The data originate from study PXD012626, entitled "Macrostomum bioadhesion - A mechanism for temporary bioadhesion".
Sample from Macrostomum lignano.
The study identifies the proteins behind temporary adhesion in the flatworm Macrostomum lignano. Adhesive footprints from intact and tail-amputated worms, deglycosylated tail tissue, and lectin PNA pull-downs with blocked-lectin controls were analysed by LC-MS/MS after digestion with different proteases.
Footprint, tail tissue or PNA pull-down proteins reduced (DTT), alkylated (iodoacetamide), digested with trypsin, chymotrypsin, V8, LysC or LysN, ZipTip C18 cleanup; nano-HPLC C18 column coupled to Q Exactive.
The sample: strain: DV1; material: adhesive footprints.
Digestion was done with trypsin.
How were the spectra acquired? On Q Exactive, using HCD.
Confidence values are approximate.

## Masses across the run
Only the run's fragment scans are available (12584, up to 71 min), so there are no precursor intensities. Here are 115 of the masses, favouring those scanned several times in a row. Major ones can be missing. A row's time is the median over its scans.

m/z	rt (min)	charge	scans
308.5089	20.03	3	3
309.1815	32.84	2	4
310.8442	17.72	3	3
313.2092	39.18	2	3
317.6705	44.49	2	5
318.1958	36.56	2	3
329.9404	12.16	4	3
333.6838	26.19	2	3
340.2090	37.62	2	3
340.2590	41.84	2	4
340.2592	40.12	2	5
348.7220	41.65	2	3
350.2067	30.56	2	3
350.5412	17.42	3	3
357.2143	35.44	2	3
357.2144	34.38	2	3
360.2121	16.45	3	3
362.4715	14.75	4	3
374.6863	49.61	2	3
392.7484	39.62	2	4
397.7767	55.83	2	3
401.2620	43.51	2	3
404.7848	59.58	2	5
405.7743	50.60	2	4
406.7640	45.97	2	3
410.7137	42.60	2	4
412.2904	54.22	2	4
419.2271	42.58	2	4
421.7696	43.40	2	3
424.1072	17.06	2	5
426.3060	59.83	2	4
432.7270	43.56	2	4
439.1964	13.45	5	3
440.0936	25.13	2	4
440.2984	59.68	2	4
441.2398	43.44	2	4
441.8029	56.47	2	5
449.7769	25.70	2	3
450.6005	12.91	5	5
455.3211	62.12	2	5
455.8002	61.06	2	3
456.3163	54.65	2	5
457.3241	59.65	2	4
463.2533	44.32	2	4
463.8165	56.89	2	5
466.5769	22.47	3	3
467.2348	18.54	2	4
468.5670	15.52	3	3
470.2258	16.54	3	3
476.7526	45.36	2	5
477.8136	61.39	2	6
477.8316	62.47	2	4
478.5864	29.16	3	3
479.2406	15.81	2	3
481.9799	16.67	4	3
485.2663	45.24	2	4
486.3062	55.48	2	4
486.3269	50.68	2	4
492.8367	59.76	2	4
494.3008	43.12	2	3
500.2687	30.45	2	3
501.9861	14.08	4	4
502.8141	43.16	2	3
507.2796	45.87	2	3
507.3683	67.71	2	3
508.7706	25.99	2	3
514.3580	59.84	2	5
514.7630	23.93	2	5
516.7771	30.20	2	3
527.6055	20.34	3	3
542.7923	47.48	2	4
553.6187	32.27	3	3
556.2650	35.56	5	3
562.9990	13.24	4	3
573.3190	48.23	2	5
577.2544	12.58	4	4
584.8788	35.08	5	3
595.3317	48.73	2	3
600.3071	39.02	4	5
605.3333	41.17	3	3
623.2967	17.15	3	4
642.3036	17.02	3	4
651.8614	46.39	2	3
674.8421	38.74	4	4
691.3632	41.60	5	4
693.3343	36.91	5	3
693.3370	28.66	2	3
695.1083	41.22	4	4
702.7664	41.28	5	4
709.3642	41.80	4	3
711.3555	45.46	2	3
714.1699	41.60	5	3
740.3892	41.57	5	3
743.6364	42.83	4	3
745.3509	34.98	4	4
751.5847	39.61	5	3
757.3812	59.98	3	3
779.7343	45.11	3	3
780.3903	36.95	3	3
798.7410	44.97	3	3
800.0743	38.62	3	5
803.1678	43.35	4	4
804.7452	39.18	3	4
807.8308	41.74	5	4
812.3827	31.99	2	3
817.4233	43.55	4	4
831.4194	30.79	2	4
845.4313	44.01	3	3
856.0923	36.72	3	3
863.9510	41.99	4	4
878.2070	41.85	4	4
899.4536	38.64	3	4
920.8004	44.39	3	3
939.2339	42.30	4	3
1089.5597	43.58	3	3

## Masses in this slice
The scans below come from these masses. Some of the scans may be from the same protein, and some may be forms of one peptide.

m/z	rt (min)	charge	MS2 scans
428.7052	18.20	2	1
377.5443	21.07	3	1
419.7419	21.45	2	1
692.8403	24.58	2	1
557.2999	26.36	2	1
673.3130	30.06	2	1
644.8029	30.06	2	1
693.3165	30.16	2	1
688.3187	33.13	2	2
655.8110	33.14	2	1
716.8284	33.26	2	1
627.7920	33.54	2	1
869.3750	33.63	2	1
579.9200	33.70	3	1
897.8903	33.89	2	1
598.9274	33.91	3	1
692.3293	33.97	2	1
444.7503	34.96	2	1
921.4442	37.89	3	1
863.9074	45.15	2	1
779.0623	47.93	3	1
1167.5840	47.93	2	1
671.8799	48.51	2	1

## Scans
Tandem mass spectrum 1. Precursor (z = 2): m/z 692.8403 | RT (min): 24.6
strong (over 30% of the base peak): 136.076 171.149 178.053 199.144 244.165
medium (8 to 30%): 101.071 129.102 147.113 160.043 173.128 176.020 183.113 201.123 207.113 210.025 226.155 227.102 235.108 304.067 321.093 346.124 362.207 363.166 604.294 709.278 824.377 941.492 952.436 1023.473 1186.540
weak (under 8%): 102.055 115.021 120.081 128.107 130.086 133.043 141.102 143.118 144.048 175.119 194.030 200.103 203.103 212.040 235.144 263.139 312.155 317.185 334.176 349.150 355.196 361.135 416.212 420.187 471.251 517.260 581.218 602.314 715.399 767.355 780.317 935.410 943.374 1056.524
Candidate: VVYAQGYSTGDPK (confident)
From: Uncharacterized protein (BOX15_Mlig020109g1, A0A267F8R1)
Assignments:
244.165 y2
136.076 Y immonium
171.149 a2
199.144 b2
824.377 y8
129.102 y1-H2O
207.113 int YA-CO
101.071 Q immonium
235.108 int YA
362.207 b3
226.155 y2-H2O
604.294 y6
147.113 y1
1023.473 y10
952.436 y9
1186.540 y11
363.166 int YAQ
263.139 int VY
517.260 y5
767.355 y7
361.135 int STGD
235.144 int VY-CO
200.103 int AQ
935.410 y9-NH3
130.086 y1-NH3
334.176 int VYA
416.212 y4
420.187 int YAQG
349.150 int QGY

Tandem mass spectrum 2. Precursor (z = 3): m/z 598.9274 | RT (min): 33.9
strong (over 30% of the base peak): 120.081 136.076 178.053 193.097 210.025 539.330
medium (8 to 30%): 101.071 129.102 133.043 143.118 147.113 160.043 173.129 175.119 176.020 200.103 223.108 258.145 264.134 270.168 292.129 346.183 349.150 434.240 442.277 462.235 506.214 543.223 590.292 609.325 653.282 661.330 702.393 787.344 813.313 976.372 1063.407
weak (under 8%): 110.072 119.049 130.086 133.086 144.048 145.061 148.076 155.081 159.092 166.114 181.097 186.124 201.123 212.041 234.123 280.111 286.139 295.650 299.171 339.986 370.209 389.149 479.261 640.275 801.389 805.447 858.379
Candidate: [Carbamidomethyl]-YAGIQAASYC[Carbamidomethyl]FC[Carbamidomethyl]GNR (likely)
From: WSC domain-containing protein (BOX15_Mlig032065g1, A0A267G580), if the peptide is right
Assignments:
136.076 Y immonium
120.081 F immonium
193.097 a1
349.150 b3
813.313 y6
653.282 y5
175.119 y1
506.214 y4
264.134 a2
133.043 C(cam) immonium
292.129 b2
101.071 Q immonium
661.330 b6
590.292 b5
462.235 b4
346.183 y3
1063.407 y8
434.240 a4
200.103 int QA
976.372 y7
299.171 int GIQ
370.209 int AGIQ
801.389 b8-H2O

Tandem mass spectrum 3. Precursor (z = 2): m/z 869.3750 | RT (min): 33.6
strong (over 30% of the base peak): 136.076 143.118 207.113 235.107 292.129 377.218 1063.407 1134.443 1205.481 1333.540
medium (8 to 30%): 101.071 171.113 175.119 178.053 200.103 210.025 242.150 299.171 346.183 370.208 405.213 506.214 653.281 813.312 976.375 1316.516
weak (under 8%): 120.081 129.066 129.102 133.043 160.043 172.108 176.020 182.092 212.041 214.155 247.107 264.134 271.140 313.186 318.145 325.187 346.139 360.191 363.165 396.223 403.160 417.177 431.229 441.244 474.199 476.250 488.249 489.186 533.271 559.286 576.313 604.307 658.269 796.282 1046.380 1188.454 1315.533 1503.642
Candidate: YAGIQAASYC[Carbamidomethyl]FC[Carbamidomethyl]GNR (confident)
From: WSC domain-containing protein (BOX15_Mlig032065g1, A0A267G580)
Assignments:
292.129 b3
1205.481 y10
1134.443 y9
1063.407 y8
1333.540 y11
235.107 b2
136.076 Y immonium
377.218 a4
143.118 int GI-CO
207.113 a2
976.375 y7
813.312 y6
1316.516 y11-NH3
101.071 Q immonium
242.150 int IQ
653.281 y5
200.103 int QA
370.208 int AGIQ
299.171 int GIQ
171.113 int GI
175.119 y1
506.214 y4
346.183 y3
405.213 b4
1503.642 y13
120.081 F immonium
271.140 int QAA
658.269 y11-H2O++
1315.533 y11-H2O
313.186 int IQA
214.155 int IQ-CO
489.186 y4-NH3
533.271 b5
264.134 a3
133.043 C(cam) immonium
576.313 a6
604.307 b6
129.066 int AG
1188.454 y10-NH3
796.282 y6-NH3
172.108 int QA-CO
1046.380 y8-NH3

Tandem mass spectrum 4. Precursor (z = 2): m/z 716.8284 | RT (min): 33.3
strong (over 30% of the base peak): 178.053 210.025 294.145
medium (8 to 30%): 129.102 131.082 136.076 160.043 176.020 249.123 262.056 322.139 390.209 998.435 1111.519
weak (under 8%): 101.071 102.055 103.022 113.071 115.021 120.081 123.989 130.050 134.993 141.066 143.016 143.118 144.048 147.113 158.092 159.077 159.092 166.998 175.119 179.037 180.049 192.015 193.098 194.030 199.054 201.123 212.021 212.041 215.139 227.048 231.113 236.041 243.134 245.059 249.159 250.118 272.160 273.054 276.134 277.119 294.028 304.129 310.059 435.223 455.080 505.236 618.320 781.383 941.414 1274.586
Candidate: [Carbamidomethyl]-TYIGC[Carbamidomethyl]YIDSGAR (probable)
From: a variant or close relative of WSC domain-containing protein (BOX15_Mlig032065g1, A0A267G580)
Assignments:
294.145 a2
998.435 y9
322.139 b2
1111.519 y10
390.209 y4
136.076 Y immonium
131.082 a1
175.119 y1
158.092 y1-NH3
781.383 y7
941.414 y8
505.236 y5
618.320 y6
435.223 b3
1274.586 y11
304.129 b2-H2O
159.077 b1

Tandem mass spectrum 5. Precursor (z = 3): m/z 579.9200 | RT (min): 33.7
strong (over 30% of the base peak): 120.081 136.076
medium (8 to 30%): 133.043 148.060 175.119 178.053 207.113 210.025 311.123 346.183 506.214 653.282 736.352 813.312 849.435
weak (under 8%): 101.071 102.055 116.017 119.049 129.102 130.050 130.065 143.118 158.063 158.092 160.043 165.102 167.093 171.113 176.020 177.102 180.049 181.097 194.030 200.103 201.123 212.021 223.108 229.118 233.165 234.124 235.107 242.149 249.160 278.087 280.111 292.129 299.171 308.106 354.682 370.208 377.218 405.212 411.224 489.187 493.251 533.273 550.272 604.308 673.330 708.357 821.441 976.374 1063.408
Same neutral mass as scan 3, at another charge and at about the same time. Shared peaks include that scan's b6, y1, y3, y4, y5, y6, y7 and y8.
Candidate: YAGIQAASYC[Carbamidomethyl]FC[Carbamidomethyl]GNR (confident)
From: WSC domain-containing protein (BOX15_Mlig032065g1, A0A267G580)
Assignments:
136.076 Y immonium
120.081 F immonium
653.282 y5
133.043 C(cam) immonium
506.214 y4
813.312 y6
346.183 y3
207.113 a2
175.119 y1
143.118 int GI-CO
235.107 b2
292.129 b3
1063.408 y8
101.071 Q immonium
976.374 y7
280.111 int C[Carbamidomethyl]F-CO
377.218 a4
299.171 int GIQ
370.208 int AGIQ
604.308 b6
171.113 int GI
308.106 int C[Carbamidomethyl]F
489.187 y4-NH3
200.103 int QA
533.273 b5
405.212 b4
158.092 y1-NH3
242.149 int IQ

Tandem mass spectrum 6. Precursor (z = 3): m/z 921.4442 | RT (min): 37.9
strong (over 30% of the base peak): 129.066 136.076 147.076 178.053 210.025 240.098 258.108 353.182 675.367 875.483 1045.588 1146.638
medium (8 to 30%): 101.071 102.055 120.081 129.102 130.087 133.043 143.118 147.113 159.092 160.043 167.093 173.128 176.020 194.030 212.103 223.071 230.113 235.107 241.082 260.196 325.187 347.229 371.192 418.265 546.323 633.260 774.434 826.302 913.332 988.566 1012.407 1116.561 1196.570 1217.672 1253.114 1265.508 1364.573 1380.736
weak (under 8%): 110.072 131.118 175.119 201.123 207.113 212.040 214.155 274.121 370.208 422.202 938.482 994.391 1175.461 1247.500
Candidate: EQIC[Carbamidomethyl]GGGWH[Carbamidomethyl]NSVYATGLTVEQASLK (likely)
From: WSC domain-containing protein (BOX15_Mlig032065g1, A0A267G580), if the peptide is right
Assignments:
258.108 b2
240.098 b2-H2O
136.076 Y immonium
875.483 y8
1045.588 y10
1146.638 y11
353.182 b3-H2O
675.367 y6
1217.672 y12
241.082 b2-NH3
1380.736 y13
102.055 a1
347.229 y3
129.102 y1-H2O
774.434 y7
147.113 y1
546.323 y5
988.566 y9
1196.570 y22++
418.265 y4
133.043 C(cam) immonium
1364.573 b12-H2O
159.092 W immonium
235.107 int YA
1253.114 y23++
101.071 Q immonium
633.260 b11-H2O++
130.087 y1-NH3
230.113 a2
1116.561 y21++
1265.508 b11-H2O
260.196 y2
371.192 b3
201.123 y4-NH3++
207.113 int YA-CO
110.072 H immonium
274.121 int IC[Carbamidomethyl]

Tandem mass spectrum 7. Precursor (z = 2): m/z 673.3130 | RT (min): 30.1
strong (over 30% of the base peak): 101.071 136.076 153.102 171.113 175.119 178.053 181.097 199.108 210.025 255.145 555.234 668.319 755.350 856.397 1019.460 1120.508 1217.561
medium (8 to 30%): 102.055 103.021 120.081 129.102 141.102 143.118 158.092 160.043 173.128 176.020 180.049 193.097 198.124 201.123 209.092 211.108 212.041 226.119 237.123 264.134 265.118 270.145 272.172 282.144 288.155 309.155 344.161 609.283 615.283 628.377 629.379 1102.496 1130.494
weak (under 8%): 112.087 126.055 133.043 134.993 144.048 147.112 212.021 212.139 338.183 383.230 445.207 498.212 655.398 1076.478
Candidate: [Carbamidomethyl]-APTYTSLGC[Carbamidomethyl]YR (likely)
From: WSC domain-containing protein (BOX15_Mlig032065g1, A0A267G580), if the peptide is right
Assignments:
856.397 y7
1120.508 y9
101.071 a1
1019.460 y8
755.350 y6
136.076 Y immonium
555.234 y4
1217.561 y10
199.108 int PT
171.113 int LG
181.097 int PT-H2O
175.119 y1
668.319 y5
226.119 b2
198.124 a2
143.118 int LG-CO
237.123 int TY-CO
201.123 int SL
609.283 y10++
173.128 int SL-CO
265.118 int TY
158.092 y1-NH3
1102.496 y9-H2O
309.155 b3-H2O
112.087 R-NH3 immonium
133.043 C(cam) immonium
338.183 y2
498.212 y3

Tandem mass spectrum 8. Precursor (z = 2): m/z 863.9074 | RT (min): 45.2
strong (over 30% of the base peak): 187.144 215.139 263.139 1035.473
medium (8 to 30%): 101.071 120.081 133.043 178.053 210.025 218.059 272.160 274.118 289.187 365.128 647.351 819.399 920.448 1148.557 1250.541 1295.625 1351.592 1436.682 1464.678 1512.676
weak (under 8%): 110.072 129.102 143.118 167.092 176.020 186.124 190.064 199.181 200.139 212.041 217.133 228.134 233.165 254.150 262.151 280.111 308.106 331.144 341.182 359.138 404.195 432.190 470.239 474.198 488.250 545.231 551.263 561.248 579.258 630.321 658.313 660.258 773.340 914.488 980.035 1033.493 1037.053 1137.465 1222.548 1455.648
Candidate: TLGC[Carbamidomethyl]FIDTGDRDLPF (confident)
From: WSC domain-containing protein (BOX15_Mlig032065g1, A0A267G580)
Assignments:
263.139 y2
187.144 a2
1035.473 y9
215.139 b2
920.448 y8
1148.557 y10
1295.625 y11
218.059 int GC[Carbamidomethyl]
1512.676 y13
1351.592 b12
120.081 F immonium
1436.682 a13
365.128 int GC[Carbamidomethyl]F
133.043 C(cam) immonium
272.160 b3
1464.678 b13
647.351 y5
819.399 y7
280.111 int C[Carbamidomethyl]F-CO
432.190 b4
190.064 int GC[Carbamidomethyl]-CO
308.106 int C[Carbamidomethyl]F
404.195 a4
254.150 b3-H2O
561.248 b5-H2O
551.263 a5
331.144 int LGC[Carbamidomethyl]
1455.648 y12
630.321 y5-NH3
579.258 b5

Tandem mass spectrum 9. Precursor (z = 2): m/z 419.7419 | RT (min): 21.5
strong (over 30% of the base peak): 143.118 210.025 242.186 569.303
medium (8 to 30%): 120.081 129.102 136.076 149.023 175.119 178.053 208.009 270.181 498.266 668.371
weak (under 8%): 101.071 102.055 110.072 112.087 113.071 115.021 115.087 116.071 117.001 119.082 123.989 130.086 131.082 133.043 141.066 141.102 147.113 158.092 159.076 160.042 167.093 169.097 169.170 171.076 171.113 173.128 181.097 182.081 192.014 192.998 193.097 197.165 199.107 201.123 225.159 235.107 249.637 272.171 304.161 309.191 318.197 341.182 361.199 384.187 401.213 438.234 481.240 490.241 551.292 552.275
Candidate: [Carbamidomethyl]-IVAPPER (probable)
From: Actin (BOX15_Mlig032221g1, A0A267GD08)
Assignments:
143.118 a1
569.303 y5
242.186 a2
175.119 y1
498.266 y4
668.371 y6
270.181 b2
481.240 y4-NH3
141.102 int AP-CO
169.097 int AP
401.213 y3
158.092 y1-NH3
102.055 E immonium
112.087 R-NH3 immonium
384.187 y3-NH3
249.637 y4++
304.161 y2
171.113 b1
551.292 y5-H2O
552.275 y5-NH3

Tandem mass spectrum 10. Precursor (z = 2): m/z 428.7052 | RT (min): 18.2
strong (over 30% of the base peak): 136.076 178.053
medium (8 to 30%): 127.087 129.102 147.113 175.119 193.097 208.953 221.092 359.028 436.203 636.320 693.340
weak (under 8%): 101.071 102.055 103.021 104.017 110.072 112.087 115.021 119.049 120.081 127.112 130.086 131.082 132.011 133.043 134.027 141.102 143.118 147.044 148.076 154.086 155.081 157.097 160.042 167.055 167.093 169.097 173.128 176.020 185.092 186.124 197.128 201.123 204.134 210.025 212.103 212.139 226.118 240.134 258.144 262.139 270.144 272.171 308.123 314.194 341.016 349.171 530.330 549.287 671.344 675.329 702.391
Candidate: YGSLSSDK (confident)
From: a variant or close relative of WSC domain-containing protein (BOX15_Mlig032065g1, A0A267G580)
Assignments:
136.076 Y immonium
693.340 y7
129.102 y1-H2O
147.113 y1
436.203 y4
221.092 b2
636.320 y6
193.097 a2
130.086 y1-NH3
262.139 y2
349.171 y3
173.128 int SL-CO
675.329 y7-H2O
549.287 y5
201.123 int SL
240.134 int GSL-H2O
308.123 b3
258.144 int GSL

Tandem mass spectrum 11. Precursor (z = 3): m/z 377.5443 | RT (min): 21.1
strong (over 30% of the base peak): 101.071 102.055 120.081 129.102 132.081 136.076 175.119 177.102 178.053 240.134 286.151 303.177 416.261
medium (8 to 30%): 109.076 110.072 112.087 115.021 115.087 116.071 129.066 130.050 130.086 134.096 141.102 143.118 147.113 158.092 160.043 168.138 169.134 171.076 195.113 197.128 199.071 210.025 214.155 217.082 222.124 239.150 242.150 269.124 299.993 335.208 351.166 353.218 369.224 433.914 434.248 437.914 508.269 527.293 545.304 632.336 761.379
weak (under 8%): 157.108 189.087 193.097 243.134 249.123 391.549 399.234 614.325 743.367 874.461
Candidate: QKIESELQR (confident)
From: 14_3_3 domain-containing protein (A0A1I8IT57)
Assignments:
120.081 b2-H2O++
175.119 y1
416.261 y3
303.177 y2
102.055 E immonium
240.134 b2-NH3
101.071 a1
286.151 y2-NH3
527.293 y4-H2O
353.218 b3-NH3
632.336 y5
761.379 y6
545.304 y4
214.155 int LQ-CO
158.092 y1-NH3
242.150 int LQ
112.087 R-NH3 immonium
199.071 int ES-H2O
217.082 int ES
239.150 b2-H2O
743.367 y6-H2O
874.461 y7
189.087 int ES-CO
614.325 y5-H2O
399.234 y3-NH3
243.134 int IE
157.108 y1-H2O

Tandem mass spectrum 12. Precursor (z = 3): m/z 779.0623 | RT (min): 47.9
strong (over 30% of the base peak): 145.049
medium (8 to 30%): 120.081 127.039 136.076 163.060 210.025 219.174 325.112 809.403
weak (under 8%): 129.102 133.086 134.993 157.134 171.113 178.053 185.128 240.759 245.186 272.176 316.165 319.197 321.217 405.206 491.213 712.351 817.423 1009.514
Candidate: ALFDLQNNYFVSIPTYEATK as its M+1 isotope (probable)
From: Tetraspanin (A0A1I8GDM2)
Assignments:
120.081 F immonium
809.403 y7
136.076 Y immonium
157.134 a2
405.206 y7++
1009.514 y9
185.128 b2
129.102 y1-H2O
491.213 int PTYE
712.351 y6
319.197 y3

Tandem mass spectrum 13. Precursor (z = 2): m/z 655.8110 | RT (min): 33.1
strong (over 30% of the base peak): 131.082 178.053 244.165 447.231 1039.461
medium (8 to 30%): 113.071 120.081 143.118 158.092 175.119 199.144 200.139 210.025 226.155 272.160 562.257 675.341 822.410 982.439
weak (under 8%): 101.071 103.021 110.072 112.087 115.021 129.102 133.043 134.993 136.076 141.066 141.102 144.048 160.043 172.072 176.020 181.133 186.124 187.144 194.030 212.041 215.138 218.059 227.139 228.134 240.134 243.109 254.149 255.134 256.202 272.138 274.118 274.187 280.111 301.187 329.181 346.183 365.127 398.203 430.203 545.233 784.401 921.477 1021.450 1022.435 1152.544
Candidate: [Carbamidomethyl]-TLGC[Carbamidomethyl]FIDTGNR (likely)
From: a variant or close relative of WSC domain-containing protein (BOX15_Mlig032065g1, A0A267G580), if the peptide is right
Assignments:
244.165 a2
1039.461 y9
131.082 a1
447.231 y4
158.092 y1-NH3
272.160 b2
822.410 y7
562.257 y5
175.119 y1
675.341 y6
982.439 y8
120.081 F immonium
1152.544 y10
329.181 b3
346.183 y3
133.043 C(cam) immonium
172.072 int GN
365.127 int GC[Carbamidomethyl]F
218.059 int GC[Carbamidomethyl]
1022.435 y9-NH3
254.149 b2-H2O
272.138 y2-NH3
430.203 y4-NH3
301.187 a3
1021.450 y9-H2O
545.233 y5-NH3
112.087 R-NH3 immonium

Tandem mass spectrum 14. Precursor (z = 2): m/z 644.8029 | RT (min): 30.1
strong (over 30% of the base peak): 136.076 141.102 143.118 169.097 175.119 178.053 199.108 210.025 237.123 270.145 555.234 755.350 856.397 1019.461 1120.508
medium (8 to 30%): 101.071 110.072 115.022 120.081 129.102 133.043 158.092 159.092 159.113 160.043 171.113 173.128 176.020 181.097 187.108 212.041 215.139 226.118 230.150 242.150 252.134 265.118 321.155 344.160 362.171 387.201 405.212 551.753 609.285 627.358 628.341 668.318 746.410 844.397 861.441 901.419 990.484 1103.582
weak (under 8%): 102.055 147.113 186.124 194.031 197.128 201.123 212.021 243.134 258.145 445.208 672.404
Candidate: APTYTSLGC[Carbamidomethyl]YR (confident)
From: WSC domain-containing protein (BOX15_Mlig032065g1, A0A267G580)
Assignments:
856.397 y7
141.102 a2
1019.461 y8
1120.508 y9
169.097 b2
755.350 y6
136.076 Y immonium
555.234 y4
175.119 y1
237.123 int TY-CO
199.108 int PT
143.118 int LG-CO
270.145 b3
171.113 int LG
668.318 y5
252.134 b3-H2O
181.097 int PT-H2O
173.128 int SL-CO
344.160 int PTY-H2O
242.150 a3
265.118 int TY
158.092 y1-NH3
609.285 y10++
321.155 y2-NH3
551.753 y9-H2O++
133.043 C(cam) immonium
362.171 int PTY
201.123 int SL
258.145 int SLG

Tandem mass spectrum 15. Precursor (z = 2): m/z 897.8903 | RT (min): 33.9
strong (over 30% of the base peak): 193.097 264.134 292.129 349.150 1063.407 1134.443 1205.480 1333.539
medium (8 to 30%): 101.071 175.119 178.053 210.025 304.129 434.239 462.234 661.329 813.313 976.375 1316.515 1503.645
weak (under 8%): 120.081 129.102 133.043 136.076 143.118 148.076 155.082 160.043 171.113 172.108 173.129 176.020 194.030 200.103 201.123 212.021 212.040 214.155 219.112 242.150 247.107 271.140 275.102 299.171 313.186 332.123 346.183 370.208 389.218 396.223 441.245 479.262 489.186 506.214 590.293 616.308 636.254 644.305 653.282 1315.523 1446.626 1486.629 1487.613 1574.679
Relative to scan 5, this peptide measures about 57.03 Da heavier. Recurring here: scan 5's y1, y3, y4, y5, y6, y7 and y8. Shifted by that mass: that scan's b2 to 292.129, b3 to 349.150, b4 to 462.234, b5 to 590.293, b6 to 661.329.
Candidate: [Carbamidomethyl]-YAGIQAASYC[Carbamidomethyl]FC[Carbamidomethyl]GNR (probable)
From: WSC domain-containing protein (BOX15_Mlig032065g1, A0A267G580)
Assignments:
193.097 a1
349.150 b3
264.134 a2
292.129 b2
1333.539 y11
1205.480 y10
1134.443 y9
1063.407 y8
1503.645 y13
434.239 a4
462.234 b4
976.375 y7
813.313 y6
1316.515 y11-NH3
175.119 y1
661.329 b6
101.071 Q immonium
143.118 int GI-CO
506.214 y4
299.171 int GIQ
590.293 b5
346.183 y3
136.076 Y immonium
1574.679 y14
242.150 int IQ
653.282 y5
370.208 int AGIQ
171.113 int GI
1446.626 y12
1315.523 y11-H2O
1486.629 y13-NH3
200.103 int QA
120.081 F immonium
644.305 b6-NH3
489.186 y4-NH3
133.043 C(cam) immonium
271.140 int QAA
313.186 int IQA
636.254 y5-NH3
172.108 int QA-CO
214.155 int IQ-CO

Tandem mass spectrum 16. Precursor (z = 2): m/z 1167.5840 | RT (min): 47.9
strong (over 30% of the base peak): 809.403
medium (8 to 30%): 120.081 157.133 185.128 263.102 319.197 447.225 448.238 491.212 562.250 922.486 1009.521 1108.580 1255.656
Candidate: ALFDLQNNYFVSIPTYEATK (probable)
From: Tetraspanin (A0A1I8GDM2)
Assignments:
809.403 y7
447.225 b4
1255.656 y11
1009.521 y9
120.081 F immonium
157.133 a2
185.128 b2
491.212 int PTYE
562.250 int PTYEA
1108.580 y10
319.197 y3
922.486 y8
263.102 int FD
448.238 y4

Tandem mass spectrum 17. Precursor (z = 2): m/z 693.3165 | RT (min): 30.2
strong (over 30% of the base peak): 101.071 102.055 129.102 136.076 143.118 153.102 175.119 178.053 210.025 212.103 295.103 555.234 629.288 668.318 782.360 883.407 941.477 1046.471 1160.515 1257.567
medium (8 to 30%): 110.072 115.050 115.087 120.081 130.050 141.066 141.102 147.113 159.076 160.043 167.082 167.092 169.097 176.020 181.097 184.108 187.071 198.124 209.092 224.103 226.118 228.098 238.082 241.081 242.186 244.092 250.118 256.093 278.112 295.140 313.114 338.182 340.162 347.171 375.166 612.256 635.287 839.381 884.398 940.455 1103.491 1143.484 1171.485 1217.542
Candidate: [Carbamidomethyl]-APNYTNLGC[Carbamidomethyl]YR (likely)
From: a variant or close relative of WSC domain-containing protein (BOX15_Mlig032065g1, A0A267G580), if the peptide is right
Assignments:
212.103 int PN
555.234 y4
883.407 y7
101.071 a1
1160.515 y9
782.360 y6
1046.471 y8
175.119 y1
136.076 Y immonium
1257.567 y10
668.318 y5
629.288 y10++
226.118 b2
198.124 a2
250.118 int NY-CO
375.166 int PNY
184.108 int PN-CO
338.182 y2
1143.484 y9-NH3
278.112 int NY
340.162 b3

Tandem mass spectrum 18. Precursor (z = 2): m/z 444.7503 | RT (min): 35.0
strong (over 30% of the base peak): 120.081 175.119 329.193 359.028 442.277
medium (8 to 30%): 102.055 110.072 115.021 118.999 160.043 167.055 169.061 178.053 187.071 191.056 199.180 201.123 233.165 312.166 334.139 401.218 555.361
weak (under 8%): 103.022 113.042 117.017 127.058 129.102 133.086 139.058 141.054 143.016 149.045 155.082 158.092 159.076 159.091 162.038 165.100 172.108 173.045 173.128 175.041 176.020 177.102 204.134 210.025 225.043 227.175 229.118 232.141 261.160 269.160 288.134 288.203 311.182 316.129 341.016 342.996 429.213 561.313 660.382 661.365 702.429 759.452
Candidate: EGFLLPGR (confident)
From: FAS1 domain-containing protein (BOX15_Mlig012067g1, A0A267F795)
Assignments:
329.193 y3
120.081 F immonium
442.277 y4
175.119 y1
555.361 y5
312.166 y3-NH3
187.071 b2
199.180 int LL-CO
169.061 b2-H2O
334.139 b3
233.165 int FL-CO
102.055 a1
316.129 b3-H2O
702.429 y6
159.076 a2
232.141 y2
261.160 int FL
759.452 y7
158.092 y1-NH3
227.175 int LL
429.213 b4-H2O
311.182 y3-H2O
155.082 int PG

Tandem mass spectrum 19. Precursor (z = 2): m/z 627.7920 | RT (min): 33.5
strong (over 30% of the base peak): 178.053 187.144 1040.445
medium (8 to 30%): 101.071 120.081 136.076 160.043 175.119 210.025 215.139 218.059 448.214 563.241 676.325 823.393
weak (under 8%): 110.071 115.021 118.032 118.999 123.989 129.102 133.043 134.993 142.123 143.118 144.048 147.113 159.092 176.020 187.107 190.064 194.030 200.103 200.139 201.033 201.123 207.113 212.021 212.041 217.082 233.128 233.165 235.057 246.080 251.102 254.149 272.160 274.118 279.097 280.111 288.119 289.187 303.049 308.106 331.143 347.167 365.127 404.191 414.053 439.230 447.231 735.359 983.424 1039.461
Relative to scan 8, the neutral mass is about 472.23 Da lighter. Shared peaks include that scan's b2 and b3. Shifted by that mass: that scan's y5 to 175.119 (y1 here), y7 to 347.167 (y3 here), y8 to 448.214 (y4 here), y9 to 563.241 (y5 here), y10 to 676.325 (y6 here).
Candidate: TLGC[Carbamidomethyl]FIDTGDR (confident)
From: WSC domain-containing protein (BOX15_Mlig032065g1, A0A267G580)
Assignments:
187.144 a2
1040.445 y9
448.214 y4
215.139 b2
175.119 y1
823.393 y7
120.081 F immonium
563.241 y5
676.325 y6
218.059 int GC[Carbamidomethyl]
133.043 C(cam) immonium
272.160 b3
983.424 y8
365.127 int GC[Carbamidomethyl]F
217.082 int DT
347.167 y3
190.064 int GC[Carbamidomethyl]-CO
280.111 int C[Carbamidomethyl]F-CO
254.149 b3-H2O
308.106 int C[Carbamidomethyl]F
331.143 int LGC[Carbamidomethyl]

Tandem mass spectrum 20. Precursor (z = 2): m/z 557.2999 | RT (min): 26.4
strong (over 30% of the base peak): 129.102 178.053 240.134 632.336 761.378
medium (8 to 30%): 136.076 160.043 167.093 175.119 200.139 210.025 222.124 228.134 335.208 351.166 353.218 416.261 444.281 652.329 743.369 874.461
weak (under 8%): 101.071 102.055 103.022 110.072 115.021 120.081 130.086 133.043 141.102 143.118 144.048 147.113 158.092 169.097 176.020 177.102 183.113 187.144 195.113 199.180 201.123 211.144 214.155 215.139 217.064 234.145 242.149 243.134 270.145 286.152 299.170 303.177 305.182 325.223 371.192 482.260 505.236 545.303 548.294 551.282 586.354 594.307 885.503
Relative to scan 11, this peptide measures about 17.03 Da lighter. Recurring here: that scan's y1, y2, y3, y4, y5, y6 and y7.
Candidate: [Gln->pyro-Glu]-QKIESELQR (confident)
From: 14_3_3 domain-containing protein (A0A1I8IT57)
Assignments:
240.134 b2
761.378 y6
632.336 y5
874.461 y7
175.119 y1
353.218 b3
335.208 b3-H2O
222.124 b2-H2O
416.261 y3
743.369 y6-H2O
545.303 y4
303.177 y2
101.071 Q immonium
215.139 int IE-CO
102.055 E immonium
482.260 b4
325.223 a3
371.192 int ELQ
242.149 int LQ
243.134 int IE
551.282 b5-H2O
214.155 int LQ-CO
548.294 precursor-H2O++
286.152 y2-NH3
158.092 y1-NH3

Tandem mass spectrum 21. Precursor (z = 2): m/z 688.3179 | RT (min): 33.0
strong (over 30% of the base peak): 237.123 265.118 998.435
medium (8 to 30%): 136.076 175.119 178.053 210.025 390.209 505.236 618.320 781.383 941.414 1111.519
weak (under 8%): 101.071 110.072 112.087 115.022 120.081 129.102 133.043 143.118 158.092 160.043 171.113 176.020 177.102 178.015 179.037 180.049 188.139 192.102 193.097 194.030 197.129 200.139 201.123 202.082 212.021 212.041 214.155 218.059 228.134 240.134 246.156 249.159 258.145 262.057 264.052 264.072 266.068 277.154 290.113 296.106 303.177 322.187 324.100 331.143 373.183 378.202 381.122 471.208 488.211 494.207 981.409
Relative to scan 4, the neutral mass is about 57.02 Da lighter. The peaks in common include scan 4's y1, y4, y5, y6, y7, y8, y9 and y10. Shifted by that mass: scan 4's b2 to 265.118, b3 to 378.202.
Candidate: TYIGC[Carbamidomethyl]YIDSGAR (confident)
From: a variant or close relative of WSC domain-containing protein (BOX15_Mlig032065g1, A0A267G580)
Assignments:
237.123 a2
998.435 y9
265.118 b2
390.209 y4
1111.519 y10
136.076 Y immonium
781.383 y7
505.236 y5
618.320 y6
175.119 y1
941.414 y8
133.043 C(cam) immonium
249.159 int YI-CO
331.143 int IGC[Carbamidomethyl]
381.122 int GC[Carbamidomethyl]Y
296.106 int C[Carbamidomethyl]Y-CO
218.059 int GC[Carbamidomethyl]
303.177 y3
171.113 int IG
143.118 int IG-CO
158.092 y1-NH3
378.202 b3
324.100 int C[Carbamidomethyl]Y
277.154 int YI
471.208 y8++
494.207 int YIGC[Carbamidomethyl]
246.156 y2
981.409 y9-NH3
112.087 R-NH3 immonium
488.211 y5-NH3
373.183 y4-NH3

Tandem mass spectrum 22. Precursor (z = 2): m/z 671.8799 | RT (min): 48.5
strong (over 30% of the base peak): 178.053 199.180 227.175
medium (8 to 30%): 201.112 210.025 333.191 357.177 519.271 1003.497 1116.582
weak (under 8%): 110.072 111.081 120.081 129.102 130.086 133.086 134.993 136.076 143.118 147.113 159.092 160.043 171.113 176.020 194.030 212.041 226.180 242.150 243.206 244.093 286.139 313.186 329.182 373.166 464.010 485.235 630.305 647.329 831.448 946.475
Candidate: LIIGDALQWWK (confident)
From: FAS1 domain-containing protein (BOX15_Mlig012067g1, A0A267F795)
Assignments:
199.180 a2
227.175 b2
1003.497 y8
1116.582 y9
519.271 y3
333.191 y2
357.177 int IGDA
647.329 y4
147.113 y1
129.102 y1-H2O
831.448 y6
373.166 int WW
946.475 y7
286.139 int IGD
159.092 W immonium
630.305 y4-NH3
130.086 y1-NH3
244.093 int GDA
242.150 int LQ
313.186 int ALQ
171.113 int IG
143.118 int IG-CO

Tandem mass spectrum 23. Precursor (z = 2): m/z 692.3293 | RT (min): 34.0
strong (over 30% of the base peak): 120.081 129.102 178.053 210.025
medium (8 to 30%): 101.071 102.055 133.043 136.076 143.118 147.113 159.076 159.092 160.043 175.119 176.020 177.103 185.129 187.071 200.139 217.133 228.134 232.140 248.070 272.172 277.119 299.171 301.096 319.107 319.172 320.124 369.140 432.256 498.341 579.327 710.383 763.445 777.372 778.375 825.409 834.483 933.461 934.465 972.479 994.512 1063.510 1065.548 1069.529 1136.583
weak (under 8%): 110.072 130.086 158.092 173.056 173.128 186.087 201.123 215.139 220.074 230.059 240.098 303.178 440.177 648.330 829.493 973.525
Candidate: C[Carbamidomethyl]SAAC[Carbamidomethyl]AAIYLAGR (confident)
From: Uncharacterized protein (BOX15_Mlig020109g1, A0A267F8R1)
Assignments:
175.119 y1
319.107 b3
994.512 y9
136.076 Y immonium
301.096 b3-H2O
834.483 y8
133.043 a1
1065.548 y10
763.445 y7
579.327 y5
248.070 b2
232.140 y2
1136.583 y11
220.074 a2
230.059 b2-H2O
303.178 y3
158.092 y1-NH3

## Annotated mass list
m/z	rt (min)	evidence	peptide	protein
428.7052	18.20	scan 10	YGSLSSDK	a variant or close relative of WSC domain-containing protein (A0A267G580)
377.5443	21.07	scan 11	QKIESELQR	14_3_3 domain-containing protein (A0A1I8IT57)
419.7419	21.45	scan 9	[Carbamidomethyl]-IVAPPER	Actin (A0A267GD08)
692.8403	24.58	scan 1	VVYAQGYSTGDPK	Uncharacterized protein (A0A267F8R1)
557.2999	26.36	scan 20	[Gln->pyro-Glu]-QKIESELQR	14_3_3 domain-containing protein (A0A1I8IT57)
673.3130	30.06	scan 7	[Carbamidomethyl]-APTYTSLGC[Carbamidomethyl]YR (uncertain)	WSC domain-containing protein (A0A267G580), if the peptide is right
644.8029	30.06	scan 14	APTYTSLGC[Carbamidomethyl]YR	WSC domain-containing protein (A0A267G580)
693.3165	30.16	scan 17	[Carbamidomethyl]-APNYTNLGC[Carbamidomethyl]YR (uncertain)	a variant or close relative of WSC domain-containing protein (A0A267G580), if the peptide is right
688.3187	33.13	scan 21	TYIGC[Carbamidomethyl]YIDSGAR	a variant or close relative of WSC domain-containing protein (A0A267G580)
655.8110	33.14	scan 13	[Carbamidomethyl]-TLGC[Carbamidomethyl]FIDTGNR (uncertain)	a variant or close relative of WSC domain-containing protein (A0A267G580), if the peptide is right
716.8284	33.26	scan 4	[Carbamidomethyl]-TYIGC[Carbamidomethyl]YIDSGAR	a variant or close relative of WSC domain-containing protein (A0A267G580)
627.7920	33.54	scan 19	TLGC[Carbamidomethyl]FIDTGDR	WSC domain-containing protein (A0A267G580)
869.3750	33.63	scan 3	YAGIQAASYC[Carbamidomethyl]FC[Carbamidomethyl]GNR	WSC domain-containing protein (A0A267G580)
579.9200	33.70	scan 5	YAGIQAASYC[Carbamidomethyl]FC[Carbamidomethyl]GNR	WSC domain-containing protein (A0A267G580)
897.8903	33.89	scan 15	[Carbamidomethyl]-YAGIQAASYC[Carbamidomethyl]FC[Carbamidomethyl]GNR	WSC domain-containing protein (A0A267G580)
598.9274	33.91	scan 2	[Carbamidomethyl]-YAGIQAASYC[Carbamidomethyl]FC[Carbamidomethyl]GNR (uncertain)	WSC domain-containing protein (A0A267G580), if the peptide is right
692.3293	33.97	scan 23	C[Carbamidomethyl]SAAC[Carbamidomethyl]AAIYLAGR	Uncharacterized protein (A0A267F8R1)
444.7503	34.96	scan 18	EGFLLPGR	FAS1 domain-containing protein (A0A267F795)
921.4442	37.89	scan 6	EQIC[Carbamidomethyl]GGGWH[Carbamidomethyl]NSVYATGLTVEQASLK (uncertain)	WSC domain-containing protein (A0A267G580), if the peptide is right
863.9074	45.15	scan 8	TLGC[Carbamidomethyl]FIDTGDRDLPF	WSC domain-containing protein (A0A267G580)
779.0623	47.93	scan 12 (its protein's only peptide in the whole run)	ALFDLQNNYFVSIPTYEATK as its M+1 isotope	Tetraspanin (A0A1I8GDM2) (rests on one peptide)
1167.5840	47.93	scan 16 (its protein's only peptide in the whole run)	ALFDLQNNYFVSIPTYEATK	Tetraspanin (A0A1I8GDM2) (rests on one peptide)
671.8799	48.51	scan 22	LIIGDALQWWK	FAS1 domain-containing protein (A0A267F795)

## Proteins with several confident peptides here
- Scans 1 and 23: 2 peptides of Uncharacterized protein (BOX15_Mlig020109g1, A0A267F8R1). These scans cover residues 96-121 of its 154 residues.
- Scans 3, 4, 5, 8, 10, 14, 15, 19 and 21: 6 peptides of WSC domain-containing protein (BOX15_Mlig032065g1, A0A267G580) or of its close relatives. Scans 2, 6, 7, 13 and 17 may belong here too.
- Scans 18 and 22: 2 peptides of FAS1 domain-containing protein (BOX15_Mlig012067g1, A0A267F795). These scans cover residues 405-415 and 1044-1051 of its 1054 residues.